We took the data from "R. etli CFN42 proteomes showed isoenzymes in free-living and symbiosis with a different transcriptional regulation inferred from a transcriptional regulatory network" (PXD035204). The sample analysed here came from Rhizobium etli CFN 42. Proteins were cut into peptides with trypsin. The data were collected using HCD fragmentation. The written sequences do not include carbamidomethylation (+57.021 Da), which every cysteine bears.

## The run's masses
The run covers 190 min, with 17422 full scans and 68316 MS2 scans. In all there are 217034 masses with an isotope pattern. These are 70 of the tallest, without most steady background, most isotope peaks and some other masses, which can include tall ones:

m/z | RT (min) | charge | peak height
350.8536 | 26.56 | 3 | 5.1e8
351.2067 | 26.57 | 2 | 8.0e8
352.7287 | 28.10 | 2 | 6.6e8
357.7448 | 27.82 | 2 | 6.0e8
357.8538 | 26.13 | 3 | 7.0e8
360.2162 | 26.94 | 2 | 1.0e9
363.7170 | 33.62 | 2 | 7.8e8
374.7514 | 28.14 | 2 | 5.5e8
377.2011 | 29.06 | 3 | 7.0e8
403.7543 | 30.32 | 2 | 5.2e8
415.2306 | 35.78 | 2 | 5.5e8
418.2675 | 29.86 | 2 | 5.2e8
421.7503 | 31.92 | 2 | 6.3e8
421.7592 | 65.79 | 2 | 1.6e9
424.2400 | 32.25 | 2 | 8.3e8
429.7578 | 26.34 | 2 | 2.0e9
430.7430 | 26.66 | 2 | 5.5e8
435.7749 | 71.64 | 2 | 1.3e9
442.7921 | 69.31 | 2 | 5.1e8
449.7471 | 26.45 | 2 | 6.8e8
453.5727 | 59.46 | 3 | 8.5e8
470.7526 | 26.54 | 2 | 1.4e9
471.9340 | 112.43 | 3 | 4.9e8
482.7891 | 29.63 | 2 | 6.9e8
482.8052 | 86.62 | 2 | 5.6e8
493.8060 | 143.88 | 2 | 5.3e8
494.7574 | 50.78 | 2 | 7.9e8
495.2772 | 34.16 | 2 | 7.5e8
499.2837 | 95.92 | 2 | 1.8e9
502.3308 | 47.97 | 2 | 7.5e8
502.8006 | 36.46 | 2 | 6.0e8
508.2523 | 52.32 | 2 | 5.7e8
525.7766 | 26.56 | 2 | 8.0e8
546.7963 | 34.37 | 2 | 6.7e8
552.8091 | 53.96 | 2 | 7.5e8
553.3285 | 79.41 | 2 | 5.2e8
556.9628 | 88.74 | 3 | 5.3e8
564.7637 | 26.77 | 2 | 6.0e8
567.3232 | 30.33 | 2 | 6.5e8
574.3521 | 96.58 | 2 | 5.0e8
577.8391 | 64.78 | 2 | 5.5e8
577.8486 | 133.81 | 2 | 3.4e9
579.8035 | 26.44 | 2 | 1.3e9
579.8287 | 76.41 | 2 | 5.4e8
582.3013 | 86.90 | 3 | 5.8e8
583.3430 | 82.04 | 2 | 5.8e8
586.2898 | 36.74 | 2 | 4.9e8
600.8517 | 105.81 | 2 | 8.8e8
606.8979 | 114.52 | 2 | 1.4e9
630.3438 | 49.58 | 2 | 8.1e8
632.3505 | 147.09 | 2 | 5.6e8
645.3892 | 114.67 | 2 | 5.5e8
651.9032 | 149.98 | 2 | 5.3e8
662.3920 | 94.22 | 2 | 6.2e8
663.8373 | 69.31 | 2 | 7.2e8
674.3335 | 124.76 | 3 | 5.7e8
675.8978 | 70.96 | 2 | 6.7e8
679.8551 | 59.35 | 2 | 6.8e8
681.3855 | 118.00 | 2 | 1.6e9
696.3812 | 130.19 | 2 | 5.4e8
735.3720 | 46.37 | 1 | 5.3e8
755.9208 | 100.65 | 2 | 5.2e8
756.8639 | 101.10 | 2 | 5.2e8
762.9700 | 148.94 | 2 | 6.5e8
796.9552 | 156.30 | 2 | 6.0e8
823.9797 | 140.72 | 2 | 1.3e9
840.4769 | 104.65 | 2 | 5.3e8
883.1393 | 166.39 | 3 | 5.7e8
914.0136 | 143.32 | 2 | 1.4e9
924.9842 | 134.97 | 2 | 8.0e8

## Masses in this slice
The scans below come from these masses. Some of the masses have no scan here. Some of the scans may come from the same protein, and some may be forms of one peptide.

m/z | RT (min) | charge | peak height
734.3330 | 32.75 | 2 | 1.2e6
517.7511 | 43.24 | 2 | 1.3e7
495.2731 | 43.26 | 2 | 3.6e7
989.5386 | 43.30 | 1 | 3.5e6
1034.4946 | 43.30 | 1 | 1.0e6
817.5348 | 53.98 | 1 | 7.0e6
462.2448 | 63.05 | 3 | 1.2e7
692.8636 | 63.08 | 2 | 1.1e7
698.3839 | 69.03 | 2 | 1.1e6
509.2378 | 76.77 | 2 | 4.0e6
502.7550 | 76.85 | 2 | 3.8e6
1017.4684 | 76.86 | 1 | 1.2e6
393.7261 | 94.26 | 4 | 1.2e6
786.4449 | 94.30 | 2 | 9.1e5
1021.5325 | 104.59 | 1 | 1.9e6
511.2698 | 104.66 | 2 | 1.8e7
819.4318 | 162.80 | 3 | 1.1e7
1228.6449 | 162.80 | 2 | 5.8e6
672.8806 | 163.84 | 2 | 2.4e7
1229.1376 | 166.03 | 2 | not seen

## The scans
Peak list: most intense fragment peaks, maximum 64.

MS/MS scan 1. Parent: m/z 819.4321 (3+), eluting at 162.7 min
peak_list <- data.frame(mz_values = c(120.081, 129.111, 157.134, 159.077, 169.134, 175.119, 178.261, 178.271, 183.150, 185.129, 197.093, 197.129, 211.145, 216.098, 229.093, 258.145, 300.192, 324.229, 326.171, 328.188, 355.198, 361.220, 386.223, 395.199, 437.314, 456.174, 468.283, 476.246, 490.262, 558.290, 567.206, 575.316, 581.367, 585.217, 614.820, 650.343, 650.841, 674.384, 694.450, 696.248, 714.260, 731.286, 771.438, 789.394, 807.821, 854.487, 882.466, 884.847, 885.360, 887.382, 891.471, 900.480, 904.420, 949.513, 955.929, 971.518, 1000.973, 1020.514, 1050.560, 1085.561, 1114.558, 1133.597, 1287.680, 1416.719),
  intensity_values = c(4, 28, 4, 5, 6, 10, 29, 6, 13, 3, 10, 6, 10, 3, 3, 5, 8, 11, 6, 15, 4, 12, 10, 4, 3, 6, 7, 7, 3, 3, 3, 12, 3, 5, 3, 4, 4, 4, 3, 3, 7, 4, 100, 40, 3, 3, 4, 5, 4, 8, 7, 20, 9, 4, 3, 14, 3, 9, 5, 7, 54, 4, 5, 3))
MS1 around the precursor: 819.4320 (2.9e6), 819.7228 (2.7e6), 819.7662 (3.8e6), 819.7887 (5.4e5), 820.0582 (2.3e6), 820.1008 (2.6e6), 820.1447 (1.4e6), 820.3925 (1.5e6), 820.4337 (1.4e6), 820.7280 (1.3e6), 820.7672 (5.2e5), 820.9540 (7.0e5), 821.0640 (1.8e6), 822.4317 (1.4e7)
Peaks accounted for:
* 175.119 = y1
* 361.220 = y3
* 476.246 = y4
* 575.316 = y5
* 674.384 = y6
* 771.438 = y7
* 386.223 = y7(2+)
* 900.480 = y8
* 971.518 = y9
* 1085.561 = y10
* 159.077 = b2
* 258.145 = b3
* 355.198 = b4
* 468.283 = b5
* 581.367 = b6
* 694.450 = b7
* 558.290 = y5-17
* 882.466 = y8-18
* 324.229 = internal PIL
* 326.171 = internal EPV
* 437.314 = internal PILL
* 120.081 = immonium F
Putative IDs:
* TGVPILLNTSFNNNAEPVVDSVR (confidence 0.99)

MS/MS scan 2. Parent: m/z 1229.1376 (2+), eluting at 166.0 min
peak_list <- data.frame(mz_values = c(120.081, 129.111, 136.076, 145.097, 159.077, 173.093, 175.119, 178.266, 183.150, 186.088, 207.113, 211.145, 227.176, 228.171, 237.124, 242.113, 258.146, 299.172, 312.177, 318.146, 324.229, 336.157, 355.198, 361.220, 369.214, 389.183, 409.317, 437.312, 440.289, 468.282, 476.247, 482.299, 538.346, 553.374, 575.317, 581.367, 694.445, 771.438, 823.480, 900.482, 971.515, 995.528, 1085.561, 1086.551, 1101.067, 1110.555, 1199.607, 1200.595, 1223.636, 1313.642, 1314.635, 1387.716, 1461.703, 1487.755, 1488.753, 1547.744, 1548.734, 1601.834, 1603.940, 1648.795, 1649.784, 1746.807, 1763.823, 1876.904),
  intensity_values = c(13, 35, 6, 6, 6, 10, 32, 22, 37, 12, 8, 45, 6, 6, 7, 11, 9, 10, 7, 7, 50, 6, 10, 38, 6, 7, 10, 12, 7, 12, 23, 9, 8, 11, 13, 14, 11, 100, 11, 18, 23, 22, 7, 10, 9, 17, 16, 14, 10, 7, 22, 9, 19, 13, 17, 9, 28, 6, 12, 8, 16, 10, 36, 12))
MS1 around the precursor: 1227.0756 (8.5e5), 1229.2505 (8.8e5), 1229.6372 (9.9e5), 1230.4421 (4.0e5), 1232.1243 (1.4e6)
Compared with scan 1, the neutral mass is about 0.99 Da heavier. The peaks in common include that scan's y1, y3, y4, y5, y7, y8, y9 and y10.
Peaks accounted for:
* 175.119 = y1
* 361.220 = y3
* 476.247 = y4
* 575.317 = y5
* 771.438 = y7
* 900.482 = y8
* 971.515 = y9
* 1085.561 = y10
* 1199.607 = y11
* 1314.635 = y12
* 1461.703 = y13
* 1548.734 = y14
* 1649.784 = y15
* 1763.823 = y16
* 1876.904 = y17
* 159.077 = b2
* 258.146 = b3
* 355.198 = b4
* 468.282 = b5
* 581.367 = b6
* 694.445 = b7
* 1746.807 = y16-17
* 440.289 = a5
* 553.374 = a6
* 183.150 = internal PI-28
* 186.088 = internal NA
* 211.145 = internal PI
* 227.176 = internal IL
* 318.146 = internal TSF-18
* 324.229 = internal PIL
* 336.157 = internal TSF
* 437.312 = internal PILL
* 120.081 = immonium F
Putative IDs:
* TGVPILLNTSFN[Deamidated]NNAEPVVDSVR (confidence 0.60)
* TGVPILLNTSFNN[Deamidated]NAEPVVDSVR (confidence 0.20)
* TGVPILLNTSFNNN[Deamidated]AEPVVDSVR (confidence 0.20)
Positional isomers that this scan does not fully resolve.

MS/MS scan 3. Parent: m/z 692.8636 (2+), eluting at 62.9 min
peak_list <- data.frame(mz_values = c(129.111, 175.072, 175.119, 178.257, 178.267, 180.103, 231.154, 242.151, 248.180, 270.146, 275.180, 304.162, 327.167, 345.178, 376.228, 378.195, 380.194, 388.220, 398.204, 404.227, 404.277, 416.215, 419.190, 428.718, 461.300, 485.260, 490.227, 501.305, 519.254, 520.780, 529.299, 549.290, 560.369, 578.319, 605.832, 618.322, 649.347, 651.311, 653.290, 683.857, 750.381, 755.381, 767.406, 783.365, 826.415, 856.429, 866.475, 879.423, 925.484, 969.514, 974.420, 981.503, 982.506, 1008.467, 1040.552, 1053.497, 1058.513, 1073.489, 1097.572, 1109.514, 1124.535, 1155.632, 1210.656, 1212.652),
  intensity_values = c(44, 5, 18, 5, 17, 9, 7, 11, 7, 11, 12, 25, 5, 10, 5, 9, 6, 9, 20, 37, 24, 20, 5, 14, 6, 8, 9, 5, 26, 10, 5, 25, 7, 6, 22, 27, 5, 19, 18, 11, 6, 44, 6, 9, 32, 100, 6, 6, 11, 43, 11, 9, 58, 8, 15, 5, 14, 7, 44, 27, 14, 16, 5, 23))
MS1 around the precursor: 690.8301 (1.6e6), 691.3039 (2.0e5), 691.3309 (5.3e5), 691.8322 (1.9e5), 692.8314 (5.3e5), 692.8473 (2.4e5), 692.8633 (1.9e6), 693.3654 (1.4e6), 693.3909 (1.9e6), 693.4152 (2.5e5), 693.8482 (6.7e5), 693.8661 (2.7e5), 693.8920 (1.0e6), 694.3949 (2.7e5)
Peaks accounted for:
* 175.119 = y1
* 404.227 = y4
* 519.254 = y5
* 618.322 = y6
* 755.381 = y7
* 378.195 = y7(2+)
* 856.429 = y8
* 428.718 = y8(2+)
* 969.514 = y9
* 485.260 = y9(2+)
* 1040.552 = y10
* 520.780 = y10(2+)
* 1097.572 = y11
* 549.290 = y11(2+)
* 1210.656 = y12
* 605.832 = y12(2+)
* 649.347 = y13(2+)
* 175.072 = b2
* 345.178 = b4
* 416.215 = b5
* 529.299 = b6
* 767.406 = b8
* 866.475 = b9
* 981.503 = b10
* 270.146 = b3-18
* 327.167 = b4-18
* 398.204 = b5-18
* 388.220 = a5
* 501.305 = a6
* 683.857 = precursor-18(2+)
* 242.151 = internal LGA
Putative IDs:
* SSLGAITHVDGTAR (confidence 0.99)

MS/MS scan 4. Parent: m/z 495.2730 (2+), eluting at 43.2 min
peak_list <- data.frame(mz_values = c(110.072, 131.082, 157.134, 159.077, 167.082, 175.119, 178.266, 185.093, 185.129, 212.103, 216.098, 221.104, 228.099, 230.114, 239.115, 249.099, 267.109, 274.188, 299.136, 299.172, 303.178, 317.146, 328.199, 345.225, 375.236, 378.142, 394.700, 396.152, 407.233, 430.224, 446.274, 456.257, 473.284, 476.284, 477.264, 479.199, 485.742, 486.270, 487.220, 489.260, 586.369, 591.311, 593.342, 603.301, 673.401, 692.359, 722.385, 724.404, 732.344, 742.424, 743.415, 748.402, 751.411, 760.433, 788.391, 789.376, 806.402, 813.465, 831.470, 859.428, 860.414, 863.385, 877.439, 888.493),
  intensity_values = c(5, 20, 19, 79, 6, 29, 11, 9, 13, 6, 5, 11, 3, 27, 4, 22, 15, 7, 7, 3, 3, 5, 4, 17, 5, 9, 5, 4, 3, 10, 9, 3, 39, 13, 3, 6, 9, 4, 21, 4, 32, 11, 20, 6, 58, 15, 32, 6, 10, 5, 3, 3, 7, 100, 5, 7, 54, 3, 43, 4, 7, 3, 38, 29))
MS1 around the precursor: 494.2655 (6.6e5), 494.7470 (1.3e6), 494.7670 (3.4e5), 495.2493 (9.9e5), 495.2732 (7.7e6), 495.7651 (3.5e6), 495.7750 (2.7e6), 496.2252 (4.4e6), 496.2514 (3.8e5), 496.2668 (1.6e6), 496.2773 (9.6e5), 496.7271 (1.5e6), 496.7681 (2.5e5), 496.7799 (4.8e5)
Peaks accounted for:
* 175.119 = y1
* 274.188 = y2
* 345.225 = y3
* 473.284 = y4
* 586.369 = y5
* 673.401 = y6
* 760.433 = y7
* 831.470 = y8
* 888.493 = y9
* 159.077 = b2
* 230.114 = b3
* 317.146 = b4
* 328.199 = y3-17
* 456.257 = y4-17
* 742.424 = y7-18
* 813.465 = y8-18
* 407.233 = y8-18(2+)
* 212.103 = b3-18
* 299.136 = b4-18
* 131.082 = a2
* 486.270 = precursor-18(2+)
* 216.098 = internal GAS
* 299.172 = internal QAV
Putative IDs:
* TGASSLQAVR (confidence 0.99)
Probable co-eluting peptide: QMENWQR [z=2] - y2 303.178, y3 489.260, y4 603.301, y5 732.344, y6 863.385

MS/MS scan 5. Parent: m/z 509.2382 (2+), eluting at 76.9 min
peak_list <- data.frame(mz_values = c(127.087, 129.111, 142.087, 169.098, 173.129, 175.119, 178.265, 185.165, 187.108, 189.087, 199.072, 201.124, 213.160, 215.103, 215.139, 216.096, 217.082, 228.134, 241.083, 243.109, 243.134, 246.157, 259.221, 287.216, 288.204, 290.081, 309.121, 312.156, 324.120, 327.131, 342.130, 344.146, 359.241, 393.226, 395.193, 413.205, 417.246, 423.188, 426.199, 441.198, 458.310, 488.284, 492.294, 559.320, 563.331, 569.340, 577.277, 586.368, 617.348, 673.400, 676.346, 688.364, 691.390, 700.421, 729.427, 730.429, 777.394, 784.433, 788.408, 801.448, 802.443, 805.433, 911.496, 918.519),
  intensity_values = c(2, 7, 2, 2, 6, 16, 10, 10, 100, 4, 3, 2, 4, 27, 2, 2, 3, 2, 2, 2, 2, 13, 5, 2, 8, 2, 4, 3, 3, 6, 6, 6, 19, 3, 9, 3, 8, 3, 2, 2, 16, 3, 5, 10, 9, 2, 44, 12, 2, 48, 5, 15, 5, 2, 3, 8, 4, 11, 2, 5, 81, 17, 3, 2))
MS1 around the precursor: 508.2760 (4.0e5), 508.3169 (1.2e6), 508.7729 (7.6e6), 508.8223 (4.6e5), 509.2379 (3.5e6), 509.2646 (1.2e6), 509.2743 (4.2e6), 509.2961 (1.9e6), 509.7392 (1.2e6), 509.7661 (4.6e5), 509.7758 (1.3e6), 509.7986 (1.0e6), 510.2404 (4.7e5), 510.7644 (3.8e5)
Peaks accounted for:
* 175.119 = y1
* 288.204 = y2
* 417.246 = y3
* 577.277 = y4
* 676.346 = y5
* 777.394 = y6
* 241.083 = b2
* 342.130 = b3
* 441.198 = b4
* 324.120 = b3-18
* 423.188 = b4-18
* 413.205 = a4
Putative IDs:
* [Gln->pyro-Glu]-QETVCEIR (confidence 0.99)
Probable co-eluting peptide: DVESQVLAR [z=2] - b2 215.103, y2 246.157, b3 344.146, y3 359.241, y4 458.310, y5 586.368, y6 673.400, y7 802.443

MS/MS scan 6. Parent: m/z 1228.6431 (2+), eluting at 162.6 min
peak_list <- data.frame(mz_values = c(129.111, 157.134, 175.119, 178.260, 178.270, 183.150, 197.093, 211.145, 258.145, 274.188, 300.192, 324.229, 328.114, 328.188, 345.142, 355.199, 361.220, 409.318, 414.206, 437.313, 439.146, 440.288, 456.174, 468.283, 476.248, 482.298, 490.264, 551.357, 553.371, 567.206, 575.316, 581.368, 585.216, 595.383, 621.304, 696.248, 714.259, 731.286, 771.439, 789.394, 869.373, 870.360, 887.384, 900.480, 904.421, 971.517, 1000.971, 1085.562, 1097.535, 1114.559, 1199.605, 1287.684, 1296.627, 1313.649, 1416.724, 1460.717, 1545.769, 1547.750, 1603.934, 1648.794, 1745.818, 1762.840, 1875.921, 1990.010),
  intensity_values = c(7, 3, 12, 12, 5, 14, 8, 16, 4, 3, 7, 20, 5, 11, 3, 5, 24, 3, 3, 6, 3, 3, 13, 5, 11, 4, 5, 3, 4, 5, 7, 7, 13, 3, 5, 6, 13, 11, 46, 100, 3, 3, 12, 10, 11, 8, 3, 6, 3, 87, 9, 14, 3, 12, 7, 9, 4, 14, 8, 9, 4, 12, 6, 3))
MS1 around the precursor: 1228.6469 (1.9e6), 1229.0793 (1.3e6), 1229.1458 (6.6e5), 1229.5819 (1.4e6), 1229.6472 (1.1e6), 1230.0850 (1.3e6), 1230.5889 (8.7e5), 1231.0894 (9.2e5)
Same neutral mass as scan 1, in a different charge state and at about the same time. Shared peaks include scan 1's y1, y3, y4, y5, y7, y8, y9 and y10.
Peaks accounted for:
* 175.119 = y1
* 274.188 = y2
* 361.220 = y3
* 476.248 = y4
* 575.316 = y5
* 771.439 = y7
* 900.480 = y8
* 971.517 = y9
* 1085.562 = y10
* 1199.605 = y11
* 1313.649 = y12
* 1460.717 = y13
* 1547.750 = y14
* 1648.794 = y15
* 1762.840 = y16
* 1875.921 = y17
* 258.145 = b3
* 355.199 = b4
* 468.283 = b5
* 581.368 = b6
* 1296.627 = y12-17
* 1745.818 = y16-17
* 440.288 = a5
* 553.371 = a6
* 324.229 = internal PIL
* 437.313 = internal PILL
* 551.357 = internal PILLN
Putative IDs:
* TGVPILLNTSFNNNAEPVVDSVR (confidence 0.99)

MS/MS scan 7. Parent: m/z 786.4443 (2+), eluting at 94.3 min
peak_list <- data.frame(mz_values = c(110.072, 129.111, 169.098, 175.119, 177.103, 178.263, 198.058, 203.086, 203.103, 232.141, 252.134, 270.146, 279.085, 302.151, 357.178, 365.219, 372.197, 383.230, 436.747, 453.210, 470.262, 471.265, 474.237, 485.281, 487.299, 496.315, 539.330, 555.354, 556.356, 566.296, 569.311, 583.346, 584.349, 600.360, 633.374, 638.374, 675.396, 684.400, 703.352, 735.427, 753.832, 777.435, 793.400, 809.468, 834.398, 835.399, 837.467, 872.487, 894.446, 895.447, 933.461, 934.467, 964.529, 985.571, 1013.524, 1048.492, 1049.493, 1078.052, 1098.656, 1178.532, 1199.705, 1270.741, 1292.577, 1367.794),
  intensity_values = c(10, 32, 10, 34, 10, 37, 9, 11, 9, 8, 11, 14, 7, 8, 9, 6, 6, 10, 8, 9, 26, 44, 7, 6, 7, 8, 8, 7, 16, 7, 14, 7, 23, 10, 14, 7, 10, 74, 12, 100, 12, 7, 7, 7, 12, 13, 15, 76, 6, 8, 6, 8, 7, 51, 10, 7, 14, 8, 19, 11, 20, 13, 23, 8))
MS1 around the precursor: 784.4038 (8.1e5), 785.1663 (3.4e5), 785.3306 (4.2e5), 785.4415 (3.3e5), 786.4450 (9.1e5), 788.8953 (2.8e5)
Peaks accounted for:
* 175.119 = y1
* 232.141 = y2
* 638.374 = y6
* 735.427 = y7
* 872.487 = y8
* 436.747 = y8(2+)
* 985.571 = y9
* 1098.656 = y10
* 1199.705 = y11
* 600.360 = y11(2+)
* 1270.741 = y12
* 1367.794 = y13
* 684.400 = y13(2+)
* 302.151 = b3
* 474.237 = b5
* 837.467 = b8
* 675.396 = y13-18(2+)
* 569.311 = b6-18
* 177.103 = a2
* 809.468 = a8
* 777.435 = precursor-18(2+)
* 169.098 = internal PA
* 252.134 = internal PAT-18
* 270.146 = internal PAT
* 383.230 = internal PATI
* 496.315 = internal PATII
* 633.374 = internal PATIIH
* 110.072 = immonium H
Putative IDs:
* GFPATIIHPGHIVGR (confidence 0.99)
Probable co-eluting peptide: M[Oxidation]MNEDVMHLYDR [z=2] - b2 279.085, y3 453.210, y4 566.296, y5 703.352, y6 834.398, y7 933.461, y8 1048.492

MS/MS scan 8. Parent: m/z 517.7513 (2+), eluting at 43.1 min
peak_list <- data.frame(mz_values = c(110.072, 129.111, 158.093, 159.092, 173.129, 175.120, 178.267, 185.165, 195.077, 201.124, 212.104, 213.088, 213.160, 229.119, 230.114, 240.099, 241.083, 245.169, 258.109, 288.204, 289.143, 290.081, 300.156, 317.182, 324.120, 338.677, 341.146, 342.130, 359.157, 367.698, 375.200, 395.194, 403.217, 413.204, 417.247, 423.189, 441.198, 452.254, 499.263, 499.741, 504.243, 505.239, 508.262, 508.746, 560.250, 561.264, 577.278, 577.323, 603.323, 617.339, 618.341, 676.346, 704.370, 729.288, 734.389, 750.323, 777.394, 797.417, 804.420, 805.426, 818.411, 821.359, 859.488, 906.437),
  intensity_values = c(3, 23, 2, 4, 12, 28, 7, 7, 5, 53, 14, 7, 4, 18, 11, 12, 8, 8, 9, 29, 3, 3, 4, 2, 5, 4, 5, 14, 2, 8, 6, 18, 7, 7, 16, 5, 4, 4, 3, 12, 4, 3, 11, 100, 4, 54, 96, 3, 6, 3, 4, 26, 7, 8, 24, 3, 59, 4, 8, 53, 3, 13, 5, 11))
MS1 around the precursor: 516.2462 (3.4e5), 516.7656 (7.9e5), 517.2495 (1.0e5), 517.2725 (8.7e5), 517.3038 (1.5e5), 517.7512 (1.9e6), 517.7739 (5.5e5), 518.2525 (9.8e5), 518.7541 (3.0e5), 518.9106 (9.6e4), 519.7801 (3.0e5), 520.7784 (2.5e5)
Compared with scan 5, this peptide measures about 17.03 Da heavier. Recurring here: that scan's y1, y2, y3, y4, y5 and y6. Moved by the same mass: scan 5's b2 to 258.109, b3 to 359.157.
Peaks accounted for:
* 175.120 = y1
* 288.204 = y2
* 417.247 = y3
* 577.278 = y4
* 289.143 = y4(2+)
* 676.346 = y5
* 338.677 = y5(2+)
* 777.394 = y6
* 906.437 = y7
* 258.109 = b2
* 359.157 = b3
* 158.093 = y1-17
* 560.250 = y4-17
* 240.099 = b2-18
* 241.083 = b2-17
* 341.146 = b3-18
* 342.130 = b3-17
* 441.198 = b4-17
* 729.288 = b6-18
* 230.114 = a2
* 508.746 = precursor-18(2+)
* 173.129 = internal TV-28
* 201.124 = internal TV
* 290.081 = internal CE
Putative IDs:
* QETVCEIR (confidence 0.99)

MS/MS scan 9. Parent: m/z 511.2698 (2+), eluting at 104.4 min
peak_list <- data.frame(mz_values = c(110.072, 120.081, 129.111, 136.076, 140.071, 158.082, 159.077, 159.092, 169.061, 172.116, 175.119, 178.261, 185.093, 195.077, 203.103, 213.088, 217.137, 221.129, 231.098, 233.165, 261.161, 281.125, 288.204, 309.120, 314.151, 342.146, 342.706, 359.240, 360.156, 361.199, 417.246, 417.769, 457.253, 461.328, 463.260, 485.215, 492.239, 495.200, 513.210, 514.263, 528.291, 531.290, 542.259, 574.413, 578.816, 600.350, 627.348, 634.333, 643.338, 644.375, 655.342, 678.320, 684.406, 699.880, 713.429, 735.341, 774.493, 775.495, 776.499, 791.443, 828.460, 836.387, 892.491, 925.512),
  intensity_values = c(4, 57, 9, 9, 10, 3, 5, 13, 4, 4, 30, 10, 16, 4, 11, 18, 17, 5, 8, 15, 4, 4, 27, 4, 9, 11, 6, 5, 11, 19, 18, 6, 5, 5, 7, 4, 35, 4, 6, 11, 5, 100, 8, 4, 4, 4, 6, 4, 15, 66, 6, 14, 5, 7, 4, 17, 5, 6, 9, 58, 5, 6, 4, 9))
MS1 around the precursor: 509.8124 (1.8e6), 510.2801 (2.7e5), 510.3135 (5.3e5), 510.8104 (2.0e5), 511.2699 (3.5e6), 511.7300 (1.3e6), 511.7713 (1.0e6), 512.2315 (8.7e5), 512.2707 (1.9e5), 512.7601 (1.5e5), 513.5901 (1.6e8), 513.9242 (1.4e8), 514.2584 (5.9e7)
Peaks accounted for:
* 175.119 = y1
* 288.204 = y2
* 417.246 = y3
* 531.290 = y4
* 644.375 = y5
* 791.443 = y6
* 892.491 = y7
* 231.098 = b2
* 514.263 = y4-17
* 627.348 = y5-17
* 213.088 = b2-18
* 360.156 = b3-18
* 203.103 = a2
* 233.165 = internal FL-28
* 261.161 = internal FL
* 120.081 = immonium F
Putative IDs:
* ETFLNELR (confidence 0.99)

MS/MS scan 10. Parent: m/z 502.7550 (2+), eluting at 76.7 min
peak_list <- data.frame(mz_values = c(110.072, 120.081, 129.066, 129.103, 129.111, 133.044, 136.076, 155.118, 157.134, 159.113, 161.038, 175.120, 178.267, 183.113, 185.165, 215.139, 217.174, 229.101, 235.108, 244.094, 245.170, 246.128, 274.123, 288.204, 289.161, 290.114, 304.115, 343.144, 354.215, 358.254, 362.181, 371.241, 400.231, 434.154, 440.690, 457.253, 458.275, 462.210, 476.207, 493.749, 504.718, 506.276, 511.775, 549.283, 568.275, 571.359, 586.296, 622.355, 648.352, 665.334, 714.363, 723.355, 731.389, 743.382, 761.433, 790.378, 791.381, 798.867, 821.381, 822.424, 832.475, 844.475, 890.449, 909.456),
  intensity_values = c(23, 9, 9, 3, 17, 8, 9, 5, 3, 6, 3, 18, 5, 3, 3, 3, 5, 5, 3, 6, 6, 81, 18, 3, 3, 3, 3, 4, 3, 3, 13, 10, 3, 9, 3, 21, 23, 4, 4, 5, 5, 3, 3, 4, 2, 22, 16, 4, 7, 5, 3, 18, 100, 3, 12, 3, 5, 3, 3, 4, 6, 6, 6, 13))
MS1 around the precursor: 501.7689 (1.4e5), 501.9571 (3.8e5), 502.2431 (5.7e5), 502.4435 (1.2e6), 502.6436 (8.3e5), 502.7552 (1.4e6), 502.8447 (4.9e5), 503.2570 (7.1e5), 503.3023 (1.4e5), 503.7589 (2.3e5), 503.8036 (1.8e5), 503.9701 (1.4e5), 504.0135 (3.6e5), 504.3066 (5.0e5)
Peaks accounted for:
* 175.120 = y1
* 371.241 = y3
* 458.275 = y4
* 571.359 = y5
* 731.389 = y6
* 844.475 = y7
* 274.123 = b2
* 434.154 = b3
* 354.215 = y3-17
* 714.363 = y6-17
* 133.044 = a1
* 246.128 = a2
* 493.749 = precursor-18(2+)
Putative IDs:
* CICLSPVR (confidence 0.99)

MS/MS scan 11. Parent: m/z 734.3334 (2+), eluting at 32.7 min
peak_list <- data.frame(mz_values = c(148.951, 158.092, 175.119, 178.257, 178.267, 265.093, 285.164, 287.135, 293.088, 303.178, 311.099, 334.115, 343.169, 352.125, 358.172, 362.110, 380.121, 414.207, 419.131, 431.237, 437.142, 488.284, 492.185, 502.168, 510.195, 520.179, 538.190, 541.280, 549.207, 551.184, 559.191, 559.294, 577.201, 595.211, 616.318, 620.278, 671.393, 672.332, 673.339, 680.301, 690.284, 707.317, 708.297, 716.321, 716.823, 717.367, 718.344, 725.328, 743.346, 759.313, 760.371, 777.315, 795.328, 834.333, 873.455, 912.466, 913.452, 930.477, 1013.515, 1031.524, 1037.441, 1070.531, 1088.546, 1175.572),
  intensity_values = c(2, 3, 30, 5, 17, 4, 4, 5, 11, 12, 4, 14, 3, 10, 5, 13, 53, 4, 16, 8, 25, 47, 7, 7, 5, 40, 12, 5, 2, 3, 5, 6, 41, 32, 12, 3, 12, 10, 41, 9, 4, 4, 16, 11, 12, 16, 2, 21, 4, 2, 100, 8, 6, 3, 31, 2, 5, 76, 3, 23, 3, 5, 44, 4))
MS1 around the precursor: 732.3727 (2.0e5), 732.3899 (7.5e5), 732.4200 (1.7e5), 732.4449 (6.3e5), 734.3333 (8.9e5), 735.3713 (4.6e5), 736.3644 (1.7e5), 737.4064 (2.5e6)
Peaks accounted for: no assignments
Putative IDs: none found

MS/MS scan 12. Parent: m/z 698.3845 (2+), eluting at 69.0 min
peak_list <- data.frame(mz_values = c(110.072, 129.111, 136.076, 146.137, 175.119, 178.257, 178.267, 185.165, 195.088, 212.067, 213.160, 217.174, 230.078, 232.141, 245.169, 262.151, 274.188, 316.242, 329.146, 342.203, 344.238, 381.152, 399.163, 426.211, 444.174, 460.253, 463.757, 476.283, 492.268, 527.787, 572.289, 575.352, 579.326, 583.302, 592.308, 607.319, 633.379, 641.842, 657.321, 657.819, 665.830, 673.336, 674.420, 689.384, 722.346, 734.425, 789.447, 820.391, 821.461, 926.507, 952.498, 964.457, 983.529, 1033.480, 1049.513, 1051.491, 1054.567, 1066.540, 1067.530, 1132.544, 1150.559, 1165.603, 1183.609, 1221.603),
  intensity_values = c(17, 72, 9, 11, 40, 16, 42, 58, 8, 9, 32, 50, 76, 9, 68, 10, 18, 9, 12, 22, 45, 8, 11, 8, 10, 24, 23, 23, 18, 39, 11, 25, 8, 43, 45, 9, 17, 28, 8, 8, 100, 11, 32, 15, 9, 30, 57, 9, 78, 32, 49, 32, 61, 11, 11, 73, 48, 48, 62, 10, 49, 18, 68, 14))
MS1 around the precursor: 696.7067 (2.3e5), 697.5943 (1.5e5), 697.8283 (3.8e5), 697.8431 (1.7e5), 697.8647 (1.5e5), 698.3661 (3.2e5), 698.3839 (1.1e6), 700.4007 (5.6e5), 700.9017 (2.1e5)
Peaks accounted for:
* 175.119 = y1
* 262.151 = y2
* 476.283 = y4
* 575.352 = y5
* 674.420 = y6
* 789.447 = y7
* 926.507 = y8
* 463.757 = y8(2+)
* 983.529 = y9
* 492.268 = y9(2+)
* 1054.567 = y10
* 527.787 = y10(2+)
* 1183.609 = y11
* 592.308 = y11(2+)
* 641.842 = y12(2+)
* 213.160 = b2
* 342.203 = b3
* 607.319 = b6
* 722.346 = b7
* 1165.603 = y11-18
* 583.302 = y11-18(2+)
* 185.165 = a2
* 579.326 = a6
* 689.384 = precursor-18(2+)
* 195.088 = internal GH
* 381.152 = internal AGHD
* 110.072 = immonium H
Putative IDs:
* LVEAGHDVVTISR (confidence 0.99)

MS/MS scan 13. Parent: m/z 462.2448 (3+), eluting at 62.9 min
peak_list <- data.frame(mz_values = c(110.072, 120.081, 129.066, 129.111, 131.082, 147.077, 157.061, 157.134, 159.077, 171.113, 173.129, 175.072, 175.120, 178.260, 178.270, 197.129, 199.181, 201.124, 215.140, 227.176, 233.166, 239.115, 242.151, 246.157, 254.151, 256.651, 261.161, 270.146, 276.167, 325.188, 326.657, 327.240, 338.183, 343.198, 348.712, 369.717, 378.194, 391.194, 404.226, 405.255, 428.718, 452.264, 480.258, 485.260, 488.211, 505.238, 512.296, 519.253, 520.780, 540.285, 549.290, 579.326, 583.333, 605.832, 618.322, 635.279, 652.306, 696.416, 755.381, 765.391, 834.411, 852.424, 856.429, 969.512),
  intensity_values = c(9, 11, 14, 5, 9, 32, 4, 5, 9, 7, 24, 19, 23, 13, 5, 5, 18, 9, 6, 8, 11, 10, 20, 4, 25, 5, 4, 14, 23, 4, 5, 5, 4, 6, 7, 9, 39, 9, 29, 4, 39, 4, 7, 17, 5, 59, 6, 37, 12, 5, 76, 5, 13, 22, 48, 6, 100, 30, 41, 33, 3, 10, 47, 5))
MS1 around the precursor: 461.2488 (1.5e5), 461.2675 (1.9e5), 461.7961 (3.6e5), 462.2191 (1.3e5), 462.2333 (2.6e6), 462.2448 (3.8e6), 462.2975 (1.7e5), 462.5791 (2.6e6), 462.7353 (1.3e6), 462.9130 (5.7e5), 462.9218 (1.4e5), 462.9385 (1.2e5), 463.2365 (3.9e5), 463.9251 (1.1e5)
Same neutral mass as scan 3, in a different charge state and at about the same time. Recurring here: that scan's y7(2+), y8, y8(2+), y9, y9(2+), y10(2+), y11(2+) and y12(2+).
Peaks accounted for:
* 175.120 = y1
* 246.157 = y2
* 404.226 = y4
* 519.253 = y5
* 618.322 = y6
* 755.381 = y7
* 378.194 = y7(2+)
* 856.429 = y8
* 428.718 = y8(2+)
* 969.512 = y9
* 485.260 = y9(2+)
* 520.780 = y10(2+)
* 549.290 = y11(2+)
* 605.832 = y12(2+)
* 175.072 = b2
* 540.285 = y11-18(2+)
* 157.061 = b2-18
* 270.146 = b3-18
* 147.077 = a2
* 129.066 = internal GA
* 131.082 = internal GT-28
* 159.077 = internal GT
* 171.113 = internal LG
* 173.129 = internal SL-28
* 197.129 = internal IT-18
* 201.124 = internal SL
* 215.140 = internal IT
* 239.115 = internal TH
* 242.151 = internal LGA
* 338.183 = internal THV
* 343.198 = internal GAIT
* 110.072 = immonium H
Putative IDs:
* SSLGAITHVDGTAR (confidence 0.99)

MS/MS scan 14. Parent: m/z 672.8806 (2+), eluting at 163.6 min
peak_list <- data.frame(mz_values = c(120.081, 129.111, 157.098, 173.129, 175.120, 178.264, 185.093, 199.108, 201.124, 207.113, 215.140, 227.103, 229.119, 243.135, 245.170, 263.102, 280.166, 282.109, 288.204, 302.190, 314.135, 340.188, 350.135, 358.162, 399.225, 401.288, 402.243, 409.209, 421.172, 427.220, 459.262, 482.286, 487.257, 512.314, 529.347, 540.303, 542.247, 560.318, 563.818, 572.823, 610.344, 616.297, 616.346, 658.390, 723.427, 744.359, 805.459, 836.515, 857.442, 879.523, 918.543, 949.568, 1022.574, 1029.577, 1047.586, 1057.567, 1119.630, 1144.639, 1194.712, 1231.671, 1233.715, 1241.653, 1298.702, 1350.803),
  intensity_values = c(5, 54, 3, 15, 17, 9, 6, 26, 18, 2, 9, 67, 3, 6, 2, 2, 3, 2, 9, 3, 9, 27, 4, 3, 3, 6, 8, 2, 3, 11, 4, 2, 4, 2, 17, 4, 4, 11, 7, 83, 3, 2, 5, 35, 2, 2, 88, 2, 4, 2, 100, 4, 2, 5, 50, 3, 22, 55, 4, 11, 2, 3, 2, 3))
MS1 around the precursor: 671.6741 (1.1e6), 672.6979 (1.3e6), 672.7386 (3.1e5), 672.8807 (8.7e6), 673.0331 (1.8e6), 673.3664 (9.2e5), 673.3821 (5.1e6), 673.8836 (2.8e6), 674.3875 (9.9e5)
Peaks accounted for:
* 175.120 = y1
* 288.204 = y2
* 401.288 = y3
* 529.347 = y4
* 658.390 = y5
* 805.459 = y6
* 918.543 = y7
* 1047.586 = y8
* 1144.639 = y9
* 572.823 = y9(2+)
* 1231.671 = y10
* 201.124 = b2
* 427.220 = b4
* 540.303 = b5
* 1057.567 = b9
* 1029.577 = y8-18
* 563.818 = y9-18(2+)
* 280.166 = b3-18
* 409.209 = b4-18
* 173.129 = a2
* 399.225 = a4
* 157.098 = internal SP-28
* 185.093 = internal SP
* 199.108 = internal PE-28
* 227.103 = internal PE
* 314.135 = internal SPE
* 340.188 = internal PEL
* 487.257 = internal PELF
* 616.297 = internal PELFE
* 744.359 = internal PELFEQ
* 120.081 = immonium F
Putative IDs:
* ISPELFEQLIR (confidence 0.99)
Probable co-eluting peptide: LEDPSLEIPADLLQHVAR [z=3] - b2 243.135, b3 358.162, y4 482.286, b5 542.247, y5 610.344, y6 723.427, y7 836.515, y9 1022.574, y10 1119.630

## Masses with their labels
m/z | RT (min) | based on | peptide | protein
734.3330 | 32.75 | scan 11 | unassigned | -
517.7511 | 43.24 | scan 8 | QETVCEIR | Carbamoyltransferase protein (Q8KIP0)
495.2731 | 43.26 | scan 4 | TGASSLQAVR | Carbamoyltransferase protein (Q8KIP0)
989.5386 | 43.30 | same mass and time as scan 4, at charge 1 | TGASSLQAVR | Carbamoyltransferase protein (Q8KIP0)
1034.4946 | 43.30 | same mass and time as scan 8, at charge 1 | QETVCEIR | Carbamoyltransferase protein (Q8KIP0)
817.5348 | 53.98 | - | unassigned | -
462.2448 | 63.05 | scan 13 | SSLGAITHVDGTAR | Carbamoyltransferase protein (Q8KIP0)
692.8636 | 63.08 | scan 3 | SSLGAITHVDGTAR | Carbamoyltransferase protein (Q8KIP0)
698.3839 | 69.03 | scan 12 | LVEAGHDVVTISR | Hypothetical conserved protein (Q2K998)
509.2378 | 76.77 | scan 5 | [Gln->pyro-Glu]-QETVCEIR | Carbamoyltransferase protein (Q8KIP0)
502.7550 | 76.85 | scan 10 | CICLSPVR | Carbamoyltransferase protein (Q8KIP0)
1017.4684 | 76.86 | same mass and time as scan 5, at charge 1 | [Gln->pyro-Glu]-QETVCEIR | Carbamoyltransferase protein (Q8KIP0)
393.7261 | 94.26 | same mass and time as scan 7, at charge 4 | GFPATIIHPGHIVGR | Hypothetical conserved protein (Q2K998)
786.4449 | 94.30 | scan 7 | GFPATIIHPGHIVGR | Hypothetical conserved protein (Q2K998)
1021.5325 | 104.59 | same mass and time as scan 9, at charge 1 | ETFLNELR | Carbamoyltransferase protein (Q8KIP0)
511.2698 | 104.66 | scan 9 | ETFLNELR | Carbamoyltransferase protein (Q8KIP0)
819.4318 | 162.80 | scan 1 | TGVPILLNTSFNNNAEPVVDSVR | Carbamoyltransferase protein (Q8KIP0)
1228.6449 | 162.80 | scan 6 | TGVPILLNTSFNNNAEPVVDSVR | Carbamoyltransferase protein (Q8KIP0)
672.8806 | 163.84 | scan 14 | ISPELFEQLIR | Carbamoyltransferase protein (Q8KIP0)
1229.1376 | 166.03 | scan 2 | TGVPILLNTSFN[Deamidated]NNAEPVVDSVR (site uncertain) | Carbamoyltransferase protein (Q8KIP0)

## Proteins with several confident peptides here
- Scans 1, 2, 3, 4, 5, 6, 8, 9, 10, 13 and 14: 7 peptides of Carbamoyltransferase protein (RHE_PD00268, Q8KIP0). These scans cover residues 480-493, 516-538, 594-622, 644-651 and 658-665 of its 685 residues.
- Scans 7 and 12: 2 peptides of Hypothetical conserved protein (RHE_CH01793, Q2K998). These scans cover residues 20-32 and 148-162 of its 317 residues.